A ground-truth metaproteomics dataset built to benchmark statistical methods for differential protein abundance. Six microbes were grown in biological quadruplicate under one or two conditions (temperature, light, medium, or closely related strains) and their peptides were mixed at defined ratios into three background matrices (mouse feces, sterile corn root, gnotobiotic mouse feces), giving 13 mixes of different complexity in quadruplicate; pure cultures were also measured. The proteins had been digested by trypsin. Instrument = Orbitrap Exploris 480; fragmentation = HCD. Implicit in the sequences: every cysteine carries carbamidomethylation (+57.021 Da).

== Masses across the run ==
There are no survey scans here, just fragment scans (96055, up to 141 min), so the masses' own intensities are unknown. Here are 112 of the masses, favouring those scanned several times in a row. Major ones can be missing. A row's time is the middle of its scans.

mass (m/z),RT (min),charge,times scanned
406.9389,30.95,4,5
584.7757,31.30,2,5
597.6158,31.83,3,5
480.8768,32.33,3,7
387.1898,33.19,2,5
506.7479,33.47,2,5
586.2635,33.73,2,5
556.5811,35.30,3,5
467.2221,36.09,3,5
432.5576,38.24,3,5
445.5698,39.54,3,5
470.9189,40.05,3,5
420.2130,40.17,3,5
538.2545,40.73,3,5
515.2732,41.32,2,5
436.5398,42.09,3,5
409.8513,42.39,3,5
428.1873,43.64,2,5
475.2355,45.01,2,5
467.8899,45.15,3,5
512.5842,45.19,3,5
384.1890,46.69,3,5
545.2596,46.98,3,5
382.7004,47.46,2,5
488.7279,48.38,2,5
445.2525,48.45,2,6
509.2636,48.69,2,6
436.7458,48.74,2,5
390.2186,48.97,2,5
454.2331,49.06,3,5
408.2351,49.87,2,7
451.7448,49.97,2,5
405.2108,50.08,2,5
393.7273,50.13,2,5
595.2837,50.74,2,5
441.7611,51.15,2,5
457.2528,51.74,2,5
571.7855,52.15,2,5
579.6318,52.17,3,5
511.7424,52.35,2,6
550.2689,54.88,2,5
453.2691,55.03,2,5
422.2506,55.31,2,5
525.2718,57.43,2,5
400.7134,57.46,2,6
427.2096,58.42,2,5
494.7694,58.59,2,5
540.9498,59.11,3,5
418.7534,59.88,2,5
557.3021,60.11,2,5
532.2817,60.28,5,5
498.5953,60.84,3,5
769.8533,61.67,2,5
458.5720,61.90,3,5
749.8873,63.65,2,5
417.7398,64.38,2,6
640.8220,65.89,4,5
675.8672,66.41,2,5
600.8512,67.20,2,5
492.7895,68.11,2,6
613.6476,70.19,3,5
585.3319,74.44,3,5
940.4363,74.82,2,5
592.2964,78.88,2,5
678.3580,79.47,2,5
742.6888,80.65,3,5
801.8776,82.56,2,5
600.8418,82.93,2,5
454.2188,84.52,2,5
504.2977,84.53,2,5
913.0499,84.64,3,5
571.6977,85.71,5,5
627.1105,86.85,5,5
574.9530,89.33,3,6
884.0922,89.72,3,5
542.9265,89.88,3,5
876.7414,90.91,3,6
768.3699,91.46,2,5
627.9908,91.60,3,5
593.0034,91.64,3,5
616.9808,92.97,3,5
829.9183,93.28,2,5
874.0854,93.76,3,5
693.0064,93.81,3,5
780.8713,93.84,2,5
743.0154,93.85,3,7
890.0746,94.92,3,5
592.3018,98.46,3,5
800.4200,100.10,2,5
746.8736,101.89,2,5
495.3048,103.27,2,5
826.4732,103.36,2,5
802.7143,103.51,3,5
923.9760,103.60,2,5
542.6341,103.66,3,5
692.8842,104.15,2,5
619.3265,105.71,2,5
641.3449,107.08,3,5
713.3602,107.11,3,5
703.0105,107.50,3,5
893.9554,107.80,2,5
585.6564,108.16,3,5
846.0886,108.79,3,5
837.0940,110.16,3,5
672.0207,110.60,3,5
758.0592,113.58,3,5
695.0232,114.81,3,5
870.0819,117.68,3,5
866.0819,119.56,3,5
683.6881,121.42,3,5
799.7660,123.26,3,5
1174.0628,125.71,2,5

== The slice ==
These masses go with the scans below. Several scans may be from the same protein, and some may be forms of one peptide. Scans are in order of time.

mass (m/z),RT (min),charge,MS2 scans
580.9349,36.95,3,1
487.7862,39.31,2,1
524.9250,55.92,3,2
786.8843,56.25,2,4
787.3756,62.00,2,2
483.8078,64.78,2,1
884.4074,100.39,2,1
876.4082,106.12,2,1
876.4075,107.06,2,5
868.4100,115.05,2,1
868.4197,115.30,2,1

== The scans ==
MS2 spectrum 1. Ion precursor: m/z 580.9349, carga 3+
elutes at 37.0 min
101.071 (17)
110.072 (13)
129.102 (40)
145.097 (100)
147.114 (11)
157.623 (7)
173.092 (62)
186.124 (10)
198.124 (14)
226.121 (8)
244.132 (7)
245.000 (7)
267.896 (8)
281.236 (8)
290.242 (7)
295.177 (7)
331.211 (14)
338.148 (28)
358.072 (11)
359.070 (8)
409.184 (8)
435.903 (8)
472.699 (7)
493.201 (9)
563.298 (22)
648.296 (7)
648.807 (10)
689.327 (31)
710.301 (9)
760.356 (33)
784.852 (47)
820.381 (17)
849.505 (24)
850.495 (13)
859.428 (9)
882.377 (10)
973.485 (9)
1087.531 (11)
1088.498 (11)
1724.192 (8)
Call: TAASDAHNNVANEDVGR, probability 99%
Protein: Serine-threonine protein kinase (pRL110444, Q1M5U2, Rhizobium johnstonii)
Peak labels: 110.072 [imm H], 145.097 [a2], 173.092 [b2], 226.121 [b3-H2O], 244.132 [b3], 331.211 [y3], 648.296 [b13^2+], 689.327 [y6], 760.356 [y7], 784.852 [y15^2+], 820.381 [y16^2+], 859.428 [y8], 882.377 [b9], 973.485 [y9], 1087.531 [y10]

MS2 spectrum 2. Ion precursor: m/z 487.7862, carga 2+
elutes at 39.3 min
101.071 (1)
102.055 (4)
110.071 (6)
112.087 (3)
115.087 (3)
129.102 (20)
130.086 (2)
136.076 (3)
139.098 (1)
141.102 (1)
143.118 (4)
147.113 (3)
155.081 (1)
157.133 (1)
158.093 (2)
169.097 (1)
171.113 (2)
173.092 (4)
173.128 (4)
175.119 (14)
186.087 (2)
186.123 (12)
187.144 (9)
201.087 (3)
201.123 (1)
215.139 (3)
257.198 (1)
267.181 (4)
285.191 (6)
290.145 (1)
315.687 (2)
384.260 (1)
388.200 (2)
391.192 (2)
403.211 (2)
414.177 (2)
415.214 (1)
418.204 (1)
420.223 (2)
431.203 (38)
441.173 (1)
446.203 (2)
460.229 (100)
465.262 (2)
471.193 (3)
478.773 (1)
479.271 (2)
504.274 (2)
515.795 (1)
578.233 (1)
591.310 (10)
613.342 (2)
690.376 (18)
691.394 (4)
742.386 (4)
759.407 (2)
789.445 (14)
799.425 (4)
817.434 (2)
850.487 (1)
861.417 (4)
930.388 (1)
Call: GKVVSLTDR, probability 99%
Protein: Serine hydroxymethyltransferase (glyA, Q1MIU5, Rhizobium johnstonii)
Peak labels: 112.087 [imm R-NH3], 158.093 [y1-NH3], 169.097 [b2-NH3], 175.119 [y1], 186.123 [b2], 257.198 [a3], 267.181 [b3-H2O], 285.191 [b3], 290.145 [y2], 384.260 [b4], 391.192 [y3], 479.271 [p-NH3^2+], 504.274 [y4], 591.310 [y5], 690.376 [y6], 789.445 [y7]

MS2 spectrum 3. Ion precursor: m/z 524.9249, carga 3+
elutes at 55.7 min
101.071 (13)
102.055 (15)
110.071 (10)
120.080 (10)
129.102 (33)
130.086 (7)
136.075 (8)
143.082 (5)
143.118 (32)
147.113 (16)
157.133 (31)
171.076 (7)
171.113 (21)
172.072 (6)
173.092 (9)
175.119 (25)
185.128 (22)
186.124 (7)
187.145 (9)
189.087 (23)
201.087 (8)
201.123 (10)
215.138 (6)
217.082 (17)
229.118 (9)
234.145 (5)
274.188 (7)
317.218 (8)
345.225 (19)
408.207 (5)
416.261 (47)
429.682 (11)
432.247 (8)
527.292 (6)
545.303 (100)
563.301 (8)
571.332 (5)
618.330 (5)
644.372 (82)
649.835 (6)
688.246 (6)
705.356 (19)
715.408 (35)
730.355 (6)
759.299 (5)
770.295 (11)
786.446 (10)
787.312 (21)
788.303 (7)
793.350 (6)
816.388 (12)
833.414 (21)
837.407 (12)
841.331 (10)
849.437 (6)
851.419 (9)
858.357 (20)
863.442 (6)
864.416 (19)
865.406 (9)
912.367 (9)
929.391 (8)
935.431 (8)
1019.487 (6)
Call: VANSDEGNAAVEAAVR, probability 99%
Protein: Serine hydroxymethyltransferase (glyA, Q1MIU5, Rhizobium johnstonii)
Peak labels: 102.055 [imm E], 143.082 [internal AA], 143.118 [a2], 171.113 [b2], 172.072 [internal GN], 173.092 [internal EA-CO], 175.119 [y1], 201.087 [internal EA], 201.123 [internal VE-CO], 229.118 [internal VE], 274.188 [y2], 345.225 [y3], 416.261 [y4], 527.292 [y5-H2O], 545.303 [y5], 644.372 [y6], 715.408 [y7], 770.295 [b8-NH3], 786.446 [y8], 841.331 [b9-NH3], 858.357 [b9], 912.367 [b10-NH3], 929.391 [b10]
Probably mixed in: SEQSWDGLK, charge 2, m/z 525.25; its peaks: 147.113 [y1], 217.082 [b2], 317.218 [y3], 432.247 [y4], 705.356 [y6], 833.414 [y7]

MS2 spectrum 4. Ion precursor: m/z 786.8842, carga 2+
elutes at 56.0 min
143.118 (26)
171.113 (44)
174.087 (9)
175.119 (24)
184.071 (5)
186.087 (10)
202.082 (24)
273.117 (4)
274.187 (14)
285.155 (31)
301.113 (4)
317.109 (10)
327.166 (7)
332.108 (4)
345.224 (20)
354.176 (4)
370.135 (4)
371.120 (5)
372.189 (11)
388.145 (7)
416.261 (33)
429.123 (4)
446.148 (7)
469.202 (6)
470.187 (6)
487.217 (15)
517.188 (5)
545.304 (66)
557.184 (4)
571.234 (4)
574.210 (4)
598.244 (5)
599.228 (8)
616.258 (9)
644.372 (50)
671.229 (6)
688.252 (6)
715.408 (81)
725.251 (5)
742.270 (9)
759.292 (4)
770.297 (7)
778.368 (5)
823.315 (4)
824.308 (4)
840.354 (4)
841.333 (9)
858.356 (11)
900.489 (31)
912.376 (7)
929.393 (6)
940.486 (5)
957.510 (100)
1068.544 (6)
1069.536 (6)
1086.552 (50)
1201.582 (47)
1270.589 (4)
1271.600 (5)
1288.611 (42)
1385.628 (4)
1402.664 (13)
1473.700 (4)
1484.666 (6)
The same neutral mass as scan 3, in a different charge state and at about the same time. Recurring here: scan 3's b10, y1, y2, y3, y4, y5, y6 and y7.
Call: VANSDEGNAAVEAAVR, probability 99%
Protein: Serine hydroxymethyltransferase (glyA, Q1MIU5, Rhizobium johnstonii)
Peak labels: 143.118 [a2], 171.113 [b2], 174.087 [internal NS-CO], 175.119 [y1], 184.071 [internal NS-H2O], 186.087 [internal AN], 202.082 [internal NS], 273.117 [internal ANS], 274.187 [y2], 285.155 [b3], 301.113 [internal EGN], 317.109 [internal NSD], 332.108 [internal SDE], 345.224 [y3], 354.176 [b4-H2O], 372.189 [b4], 388.145 [internal ANSD], 416.261 [y4], 446.148 [internal NSDE], 469.202 [b5-H2O], 470.187 [b5-NH3], 487.217 [b5], 545.304 [y5], 598.244 [b6-H2O], 599.228 [b6-NH3], 616.258 [b6], 644.372 [y6], 715.408 [y7], 770.297 [b8-NH3], 778.368 [p-NH3^2+], 840.354 [b9-H2O], 841.333 [b9-NH3], 858.356 [b9], 900.489 [y9], 912.376 [b10-NH3], 929.393 [b10], 940.486 [y10-NH3], 957.510 [y10], 1068.544 [y11-H2O], 1069.536 [y11-NH3], 1086.552 [y11], 1201.582 [y12], 1288.611 [y13], 1385.628 [y14-NH3], 1402.664 [y14], 1473.700 [y15]

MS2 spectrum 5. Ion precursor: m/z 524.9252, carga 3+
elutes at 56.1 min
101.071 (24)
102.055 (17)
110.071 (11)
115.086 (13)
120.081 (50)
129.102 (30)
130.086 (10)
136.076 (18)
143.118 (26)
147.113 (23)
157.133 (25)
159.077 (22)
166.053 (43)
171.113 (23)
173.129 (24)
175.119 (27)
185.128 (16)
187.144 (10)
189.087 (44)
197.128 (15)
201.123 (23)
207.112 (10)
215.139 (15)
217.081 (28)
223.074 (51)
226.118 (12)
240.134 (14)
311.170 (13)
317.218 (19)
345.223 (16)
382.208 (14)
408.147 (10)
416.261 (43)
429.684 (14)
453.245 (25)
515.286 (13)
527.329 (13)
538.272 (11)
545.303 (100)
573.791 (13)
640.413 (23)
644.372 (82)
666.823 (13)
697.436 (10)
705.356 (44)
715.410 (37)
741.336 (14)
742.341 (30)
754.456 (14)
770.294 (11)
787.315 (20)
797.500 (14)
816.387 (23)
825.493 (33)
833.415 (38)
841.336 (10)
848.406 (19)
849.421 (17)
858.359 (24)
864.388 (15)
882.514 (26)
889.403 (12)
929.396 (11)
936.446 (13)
Same neutral mass as scan 4, at another charge and at about the same time. The peaks in common include scan 4's b9, b10, y1, y3, y4, y5, y6 and y7.
Call: VANSDEGNAAVEAAVR, probability 99%
Protein: Serine hydroxymethyltransferase (glyA, Q1MIU5, Rhizobium johnstonii)
Peak labels: 102.055 [imm E], 143.118 [a2], 171.113 [b2], 175.119 [y1], 345.223 [y3], 416.261 [y4], 545.303 [y5], 644.372 [y6], 715.410 [y7], 770.294 [b8-NH3], 787.315 [b8], 841.336 [b9-NH3], 858.359 [b9], 929.396 [b10]

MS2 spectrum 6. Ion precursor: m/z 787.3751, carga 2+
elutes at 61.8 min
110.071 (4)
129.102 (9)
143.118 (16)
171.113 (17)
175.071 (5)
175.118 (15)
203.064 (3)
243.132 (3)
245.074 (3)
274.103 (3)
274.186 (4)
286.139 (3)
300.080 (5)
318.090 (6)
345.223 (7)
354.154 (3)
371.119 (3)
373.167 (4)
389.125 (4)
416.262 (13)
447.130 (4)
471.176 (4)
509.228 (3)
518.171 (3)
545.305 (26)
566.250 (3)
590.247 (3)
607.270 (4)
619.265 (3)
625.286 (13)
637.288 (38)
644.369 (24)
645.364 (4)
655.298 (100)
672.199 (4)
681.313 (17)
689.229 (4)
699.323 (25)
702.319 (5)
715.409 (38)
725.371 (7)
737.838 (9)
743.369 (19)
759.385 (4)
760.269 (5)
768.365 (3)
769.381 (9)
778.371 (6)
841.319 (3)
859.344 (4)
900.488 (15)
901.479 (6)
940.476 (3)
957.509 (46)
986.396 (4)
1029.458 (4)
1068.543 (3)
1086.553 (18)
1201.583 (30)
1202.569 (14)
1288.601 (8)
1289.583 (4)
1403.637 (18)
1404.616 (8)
Compared with scan 4, this peptide measures about 0.98 Da heavier. The peaks in common include scan 4's y5, y6, y7, y9, y10, y11, y12 and y13. Moved by the same mass: that scan's b3 to 286.139, b4 to 373.167, b9 to 859.344, y14 to 1403.637.
Call: VAN[+0.9840]SDEGNAAVEAAVR, probability 99%
Protein: Serine hydroxymethyltransferase (glyA, Q1MIU5, Rhizobium johnstonii)
Peak labels: 143.118 [a2], 171.113 [b2], 175.071 [internal N[+0.9840]S-CO], 175.118 [y1], 203.064 [internal N[+0.9840]S], 245.074 [internal DE], 274.103 [internal AN[+0.9840]S], 274.186 [y2], 286.139 [b3], 300.080 [internal N[+0.9840]SD-H2O], 318.090 [internal N[+0.9840]SD], 345.223 [y3], 373.167 [b4], 416.262 [y4], 471.176 [b5-NH3], 545.305 [y5], 644.369 [y6], 702.319 [y14^2+], 715.409 [y7], 737.838 [y15^2+], 778.371 [p-H2O^2+], 841.319 [b9-H2O], 859.344 [b9], 900.488 [y9], 940.476 [y10-NH3], 957.509 [y10], 1029.458 [b11], 1068.543 [y11-H2O], 1086.553 [y11], 1201.583 [y12], 1288.601 [y13], 1403.637 [y14]

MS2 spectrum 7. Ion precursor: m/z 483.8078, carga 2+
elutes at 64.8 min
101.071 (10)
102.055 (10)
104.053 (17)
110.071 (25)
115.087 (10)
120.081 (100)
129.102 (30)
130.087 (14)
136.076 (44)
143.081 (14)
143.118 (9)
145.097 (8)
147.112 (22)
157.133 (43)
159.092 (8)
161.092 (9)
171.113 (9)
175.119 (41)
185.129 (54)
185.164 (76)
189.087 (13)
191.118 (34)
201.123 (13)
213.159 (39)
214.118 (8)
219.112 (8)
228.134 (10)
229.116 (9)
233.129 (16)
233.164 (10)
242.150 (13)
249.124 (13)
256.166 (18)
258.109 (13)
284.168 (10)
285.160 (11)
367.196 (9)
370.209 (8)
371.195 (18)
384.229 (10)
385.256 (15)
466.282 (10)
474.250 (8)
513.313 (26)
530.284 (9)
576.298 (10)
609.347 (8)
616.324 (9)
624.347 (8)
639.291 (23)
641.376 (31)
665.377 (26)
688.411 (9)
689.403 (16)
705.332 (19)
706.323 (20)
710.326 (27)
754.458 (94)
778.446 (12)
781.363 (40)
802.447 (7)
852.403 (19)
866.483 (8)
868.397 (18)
Call: LVLQQPIR, probability 99%
Protein: Serine-threonine protein kinase (pRL110444, Q1M5U2, Rhizobium johnstonii)
Peak labels: 101.071 [imm Q], 175.119 [y1], 185.164 [a2], 213.159 [b2], 370.209 [internal LQQ], 385.256 [y3], 513.313 [y4], 624.347 [y5-NH3], 641.376 [y5], 754.458 [y6]
Probably mixed in: LAAAGFMER, charge 2, m/z 483.25; its peaks: 185.129 [b2], 256.166 [b3], 639.291 [y5], 710.326 [y6], 781.363 [y7], 852.403 [y8]

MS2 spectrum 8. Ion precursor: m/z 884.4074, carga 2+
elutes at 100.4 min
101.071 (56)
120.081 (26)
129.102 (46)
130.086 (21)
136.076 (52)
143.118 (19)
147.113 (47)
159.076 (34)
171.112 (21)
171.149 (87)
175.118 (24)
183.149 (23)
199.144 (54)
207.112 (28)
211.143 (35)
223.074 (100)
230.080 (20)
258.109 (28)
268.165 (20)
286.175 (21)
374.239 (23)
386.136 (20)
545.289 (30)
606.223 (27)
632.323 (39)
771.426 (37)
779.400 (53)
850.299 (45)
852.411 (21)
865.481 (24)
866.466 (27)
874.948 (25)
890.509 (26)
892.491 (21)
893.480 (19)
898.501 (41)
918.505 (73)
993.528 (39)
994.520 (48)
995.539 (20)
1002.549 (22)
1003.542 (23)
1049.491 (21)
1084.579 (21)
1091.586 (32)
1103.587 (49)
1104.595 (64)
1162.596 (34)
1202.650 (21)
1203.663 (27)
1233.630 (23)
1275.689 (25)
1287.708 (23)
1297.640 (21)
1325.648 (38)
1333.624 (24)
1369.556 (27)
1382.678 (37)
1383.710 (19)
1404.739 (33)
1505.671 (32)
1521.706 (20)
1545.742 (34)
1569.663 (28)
Call: VVSLTDRFPM[+15.9949]YGYM[+15.9949]G, probability 98%
Protein: Serine hydroxymethyltransferase (glyA, Q1MIU5, Rhizobium johnstonii)
Peak labels: 120.081 [imm F], 136.076 [imm Y], 159.076 [y2-CH4SO], 171.149 [a2], 199.144 [b2], 223.074 [y2], 268.165 [b3-H2O], 286.175 [b3], 386.136 [y3], 606.223 [y5], 771.426 [b7], 850.299 [y7], 852.411 [p-CH4SO^2+], 890.509 [a8], 918.505 [b8], 1162.596 [b10], 1325.648 [b11], 1369.556 [y11], 1382.678 [b12], 1505.671 [y13-CH4SO], 1545.742 [b13], 1569.663 [y13]

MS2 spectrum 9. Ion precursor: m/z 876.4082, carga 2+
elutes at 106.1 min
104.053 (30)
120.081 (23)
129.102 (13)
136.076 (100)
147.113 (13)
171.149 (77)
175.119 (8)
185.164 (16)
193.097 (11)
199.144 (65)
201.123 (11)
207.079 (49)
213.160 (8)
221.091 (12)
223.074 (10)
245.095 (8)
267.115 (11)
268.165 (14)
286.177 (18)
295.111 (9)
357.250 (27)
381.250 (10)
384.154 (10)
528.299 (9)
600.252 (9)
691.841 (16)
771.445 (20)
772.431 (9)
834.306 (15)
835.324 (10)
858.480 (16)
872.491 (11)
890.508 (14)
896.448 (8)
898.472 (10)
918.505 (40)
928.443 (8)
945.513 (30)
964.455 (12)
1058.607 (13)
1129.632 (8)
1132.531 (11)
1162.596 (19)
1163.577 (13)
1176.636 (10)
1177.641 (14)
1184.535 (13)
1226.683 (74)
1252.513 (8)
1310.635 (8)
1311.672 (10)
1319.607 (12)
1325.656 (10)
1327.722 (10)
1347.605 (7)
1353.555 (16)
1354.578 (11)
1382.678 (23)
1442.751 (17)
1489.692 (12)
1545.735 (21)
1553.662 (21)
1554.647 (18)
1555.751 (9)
Compared with scan 8, this peptide measures about 16.00 Da lighter. The peaks in common include that scan's b2, b3, b8, b10, b11, b12 and b13. Shifted by that mass: that scan's y2 to 207.079, y7 to 834.306, y11 to 1353.555, y13 to 1553.662.
Call: VVSLTDRFPM[+15.9949]YGYMG, probability 99%
Protein: Serine hydroxymethyltransferase (glyA, Q1MIU5, Rhizobium johnstonii)
Peak labels: 104.053 [imm M], 120.081 [imm F], 136.076 [imm Y], 171.149 [a2], 193.097 [internal YG-CO], 199.144 [b2], 201.123 [internal SL], 207.079 [y2], 221.091 [internal YG], 245.095 [internal PM[+15.9949]], 267.115 [internal YM-CO], 268.165 [b3-H2O], 286.177 [b3], 295.111 [internal YM], 381.250 [b4-H2O], 384.154 [internal YGY], 691.841 [b12^2+], 771.445 [b7], 834.306 [y7], 890.508 [a8], 918.505 [b8], 1162.596 [b10], 1252.513 [y10], 1325.656 [b11], 1353.555 [y11], 1382.678 [b12], 1545.735 [b13], 1553.662 [y13]

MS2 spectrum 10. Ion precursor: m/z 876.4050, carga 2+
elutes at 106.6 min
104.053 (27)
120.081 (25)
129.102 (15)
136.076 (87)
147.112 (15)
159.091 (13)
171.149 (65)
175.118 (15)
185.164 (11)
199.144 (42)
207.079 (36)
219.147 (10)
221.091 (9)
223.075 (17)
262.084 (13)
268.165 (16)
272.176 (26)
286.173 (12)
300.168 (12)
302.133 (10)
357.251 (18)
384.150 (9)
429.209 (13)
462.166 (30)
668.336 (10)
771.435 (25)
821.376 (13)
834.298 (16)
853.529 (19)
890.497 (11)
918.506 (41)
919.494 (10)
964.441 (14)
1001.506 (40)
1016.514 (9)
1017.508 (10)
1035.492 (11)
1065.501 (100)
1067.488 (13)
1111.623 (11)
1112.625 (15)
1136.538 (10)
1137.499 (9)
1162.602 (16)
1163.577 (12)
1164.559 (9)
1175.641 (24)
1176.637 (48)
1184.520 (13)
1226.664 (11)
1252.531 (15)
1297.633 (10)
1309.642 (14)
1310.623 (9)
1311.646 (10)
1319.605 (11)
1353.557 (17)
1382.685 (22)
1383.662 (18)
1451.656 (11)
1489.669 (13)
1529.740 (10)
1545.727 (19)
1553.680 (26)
The same precursor as scan 9 and at about the same time. Shared peaks include that scan's b8, b10, b12, b13, y2, y10, y11 and y13.
Call: VVSLTDRFPM[+15.9949]YGYMG, probability 98%
Protein: Serine hydroxymethyltransferase (glyA, Q1MIU5, Rhizobium johnstonii)
Peak labels: 104.053 [imm M], 120.081 [imm F], 136.076 [imm Y], 171.149 [a2], 199.144 [b2], 207.079 [y2], 268.165 [b3-H2O], 286.173 [b3], 771.435 [b7], 918.506 [b8], 1137.499 [y9], 1162.602 [b10], 1252.531 [y10], 1353.557 [y11], 1382.685 [b12], 1545.727 [b13], 1553.680 [y13]

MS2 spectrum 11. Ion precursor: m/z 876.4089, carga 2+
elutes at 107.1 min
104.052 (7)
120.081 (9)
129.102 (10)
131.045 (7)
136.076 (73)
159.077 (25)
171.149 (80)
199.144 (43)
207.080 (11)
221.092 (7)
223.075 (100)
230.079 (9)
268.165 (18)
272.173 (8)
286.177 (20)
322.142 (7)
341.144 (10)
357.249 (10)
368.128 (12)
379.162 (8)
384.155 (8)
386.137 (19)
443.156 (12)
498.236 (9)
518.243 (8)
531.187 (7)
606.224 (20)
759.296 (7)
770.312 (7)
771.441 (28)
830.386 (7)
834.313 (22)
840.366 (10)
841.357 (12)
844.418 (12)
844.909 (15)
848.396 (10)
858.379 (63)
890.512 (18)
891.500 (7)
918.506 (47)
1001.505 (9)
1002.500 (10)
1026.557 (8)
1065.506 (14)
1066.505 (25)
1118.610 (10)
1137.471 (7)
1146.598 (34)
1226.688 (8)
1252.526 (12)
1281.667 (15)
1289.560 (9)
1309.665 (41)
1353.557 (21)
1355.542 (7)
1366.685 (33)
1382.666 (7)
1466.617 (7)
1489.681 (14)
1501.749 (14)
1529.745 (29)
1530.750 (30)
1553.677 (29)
The same precursor as scan 9. A modification may sit on another residue here, which would move the fragments between the two sites. The peaks in common include scan 9's b2, b3, b7, b8, y7, y10, y11 and y13.
Call: VVSLTDRFPMYGYM[+15.9949]G, probability 99%
Protein: Serine hydroxymethyltransferase (glyA, Q1MIU5, Rhizobium johnstonii)
Peak labels: 104.052 [imm M], 120.081 [imm F], 136.076 [imm Y], 159.077 [y2-CH4SO], 171.149 [a2], 199.144 [b2], 221.092 [internal YG], 223.075 [y2], 268.165 [b3-H2O], 286.177 [b3], 322.142 [y3-CH4SO], 368.128 [y3-H2O], 379.162 [y4-CH4SO], 384.155 [internal YGY], 386.137 [y3], 443.156 [y4], 531.187 [internal YGYM[+15.9949]], 606.224 [y5], 771.441 [b7], 830.386 [b14-NH3^2+], 834.313 [y7], 890.512 [a8], 918.506 [b8], 1118.610 [a10], 1137.471 [y9], 1146.598 [b10], 1252.526 [y10], 1281.667 [a11], 1289.560 [y11-CH4SO], 1309.665 [b11], 1353.557 [y11], 1366.685 [b12], 1489.681 [y13-CH4SO], 1501.749 [a13], 1529.745 [b13], 1530.750 [b13 iso1], 1553.677 [y13]

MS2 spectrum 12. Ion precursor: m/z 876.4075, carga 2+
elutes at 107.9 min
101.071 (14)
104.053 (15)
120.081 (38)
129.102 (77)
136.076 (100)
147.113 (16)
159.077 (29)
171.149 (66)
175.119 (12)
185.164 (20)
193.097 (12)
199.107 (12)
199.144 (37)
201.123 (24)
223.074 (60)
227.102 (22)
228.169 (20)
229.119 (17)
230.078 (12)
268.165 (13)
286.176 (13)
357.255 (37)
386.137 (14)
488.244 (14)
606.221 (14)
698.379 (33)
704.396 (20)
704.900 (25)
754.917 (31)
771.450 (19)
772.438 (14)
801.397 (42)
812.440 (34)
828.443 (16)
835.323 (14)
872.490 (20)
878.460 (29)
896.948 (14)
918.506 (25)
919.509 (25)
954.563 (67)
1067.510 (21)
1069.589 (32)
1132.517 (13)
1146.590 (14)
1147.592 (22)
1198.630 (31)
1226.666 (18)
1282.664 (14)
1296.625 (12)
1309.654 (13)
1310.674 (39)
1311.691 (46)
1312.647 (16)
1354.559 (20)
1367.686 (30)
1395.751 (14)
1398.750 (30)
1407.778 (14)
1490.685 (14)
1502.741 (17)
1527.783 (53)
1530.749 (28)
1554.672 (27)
Same precursor as scan 9, but 2 min later. A modification may sit on another residue here, which would move the fragments between the two sites. Recurring here: scan 9's b2, b3 and b8.
Call: VVSLTDRFPMYGYM[+15.9949]G, probability 99%
Protein: Serine hydroxymethyltransferase (glyA, Q1MIU5, Rhizobium johnstonii)
Peak labels: 104.053 [imm M], 120.081 [imm F], 136.076 [imm Y], 159.077 [y2-CH4SO], 171.149 [a2], 199.144 [b2], 223.074 [y2], 268.165 [b3-H2O], 286.176 [b3], 386.137 [y3], 606.221 [y5], 918.506 [b8], 919.509 [b8 iso1], 1146.590 [b10], 1309.654 [b11]

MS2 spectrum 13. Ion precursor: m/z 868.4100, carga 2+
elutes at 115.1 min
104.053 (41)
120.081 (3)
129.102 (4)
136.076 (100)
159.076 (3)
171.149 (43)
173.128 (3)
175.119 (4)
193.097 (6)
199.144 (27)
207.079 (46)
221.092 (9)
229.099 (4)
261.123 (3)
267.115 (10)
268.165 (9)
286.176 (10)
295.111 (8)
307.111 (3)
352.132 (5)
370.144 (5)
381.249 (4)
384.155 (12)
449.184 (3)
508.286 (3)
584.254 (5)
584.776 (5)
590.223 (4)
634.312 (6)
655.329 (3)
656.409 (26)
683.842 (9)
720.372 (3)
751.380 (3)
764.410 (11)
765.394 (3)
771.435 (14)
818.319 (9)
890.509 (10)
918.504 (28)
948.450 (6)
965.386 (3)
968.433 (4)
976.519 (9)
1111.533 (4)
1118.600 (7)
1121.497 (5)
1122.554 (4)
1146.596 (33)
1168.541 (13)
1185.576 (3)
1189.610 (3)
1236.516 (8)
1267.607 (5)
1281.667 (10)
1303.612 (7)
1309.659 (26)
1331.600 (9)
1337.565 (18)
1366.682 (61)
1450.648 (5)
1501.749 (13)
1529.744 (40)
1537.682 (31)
Compared with scan 10, the neutral mass is about 15.99 Da lighter. Recurring here: that scan's b2, b3, b7, b8 and y2. Shifted by that mass: that scan's b10 to 1146.596, b12 to 1366.682, b13 to 1529.744, y9 to 1121.497, y10 to 1236.516.
Call: VVSLTDRFPMYGYMG, probability 99%
Protein: Serine hydroxymethyltransferase (glyA, Q1MIU5, Rhizobium johnstonii)
Peak labels: 104.053 [imm M], 120.081 [imm F], 136.076 [imm Y], 171.149 [a2], 193.097 [internal YG-CO], 199.144 [b2], 207.079 [y2], 221.092 [internal YG], 229.099 [internal PM], 267.115 [internal MY-CO], 268.165 [b3-H2O], 286.176 [b3], 295.111 [internal MY], 352.132 [y3-H2O], 370.144 [y3], 381.249 [b4-H2O], 384.155 [internal YGY], 449.184 [internal PMYG], 508.286 [b9^2+], 590.223 [y5], 655.329 [b11^2+], 683.842 [b12^2+], 771.435 [b7], 818.319 [y7], 890.509 [a8], 918.504 [b8], 965.386 [y8], 1118.600 [a10], 1121.497 [y9], 1146.596 [b10], 1236.516 [y10], 1281.667 [a11], 1309.659 [b11], 1337.565 [y11], 1366.682 [b12], 1450.648 [y12], 1501.749 [a13], 1529.744 [b13], 1537.682 [y13]

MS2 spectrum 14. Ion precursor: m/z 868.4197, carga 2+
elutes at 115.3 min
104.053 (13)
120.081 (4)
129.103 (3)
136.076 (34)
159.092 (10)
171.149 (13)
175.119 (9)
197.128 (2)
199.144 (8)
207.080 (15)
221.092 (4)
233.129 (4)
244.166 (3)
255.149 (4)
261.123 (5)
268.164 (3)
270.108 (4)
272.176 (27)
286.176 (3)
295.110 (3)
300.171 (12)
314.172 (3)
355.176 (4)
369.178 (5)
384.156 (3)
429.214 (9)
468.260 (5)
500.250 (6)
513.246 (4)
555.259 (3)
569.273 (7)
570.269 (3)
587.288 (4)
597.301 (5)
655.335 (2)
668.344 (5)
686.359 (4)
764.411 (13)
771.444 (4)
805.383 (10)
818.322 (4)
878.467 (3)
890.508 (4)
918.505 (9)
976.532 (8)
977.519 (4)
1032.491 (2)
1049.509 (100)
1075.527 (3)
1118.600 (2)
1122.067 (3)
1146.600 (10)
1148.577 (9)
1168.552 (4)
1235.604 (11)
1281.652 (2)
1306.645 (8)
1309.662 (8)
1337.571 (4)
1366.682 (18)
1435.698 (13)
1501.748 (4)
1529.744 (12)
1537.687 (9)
The same precursor as scan 13 and at about the same time. Shared peaks include scan 13's b11, b11^2+, b12, b13, y2, y7, y11 and y13.
Call: VVSLTDRFPMYGYMG, probability 90%
Protein: Serine hydroxymethyltransferase (glyA, Q1MIU5, Rhizobium johnstonii)
Peak labels: 104.053 [imm M], 120.081 [imm F], 136.076 [imm Y], 171.149 [a2], 199.144 [b2], 207.080 [y2], 268.164 [b3-H2O], 286.176 [b3], 384.156 [internal YGY], 655.335 [b11^2+], 818.322 [y7], 890.508 [a8], 918.505 [b8], 1118.600 [a10], 1146.600 [b10], 1309.662 [b11], 1337.571 [y11], 1366.682 [b12], 1501.748 [a13], 1529.744 [b13], 1537.687 [y13]
Probably mixed in: WIEASVPFPSTMVDR, charge 2, m/z 867.93; its peaks: 175.119 [y1], 300.171 [b2], 429.214 [b3], 500.250 [b4], 805.383 [y7], 1049.509 [y9], 1148.577 [y10], 1235.604 [y11], 1306.645 [y12], 1435.698 [y13]

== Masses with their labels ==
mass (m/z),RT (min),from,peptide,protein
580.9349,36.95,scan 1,TAASDAHNNVANEDVGR,Serine-threonine protein kinase (Q1M5U2)
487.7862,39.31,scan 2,GKVVSLTDR,glyA
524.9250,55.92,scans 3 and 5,VANSDEGNAAVEAAVR,glyA
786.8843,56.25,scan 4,VANSDEGNAAVEAAVR,glyA
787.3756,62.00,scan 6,VAN[+0.9840]SDEGNAAVEAAVR,glyA
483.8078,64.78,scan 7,LVLQQPIR,Serine-threonine protein kinase (Q1M5U2)
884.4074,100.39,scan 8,VVSLTDRFPM[+15.9949]YGYM[+15.9949]G,glyA
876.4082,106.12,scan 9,VVSLTDRFPM[+15.9949]YGYMG,glyA
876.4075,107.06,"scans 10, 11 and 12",VVSLTDRFPMYGYM[+15.9949]G,glyA
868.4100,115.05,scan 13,VVSLTDRFPMYGYMG,glyA
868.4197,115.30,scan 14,VVSLTDRFPMYGYMG,glyA

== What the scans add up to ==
- Scans 1 and 7: 2 peptides of Serine-threonine protein kinase (pRL110444, Q1M5U2, Rhizobium johnstonii). These scans cover residues 266-273 and 419-435 of its 442 residues.
- Scans 2, 3, 4, 5, 6, 8, 9, 10, 11, 12, 13 and 14: 3 peptides of Serine hydroxymethyltransferase (glyA, Q1MIU5, Rhizobium johnstonii). These scans cover residues 400-432 of its 432 residues.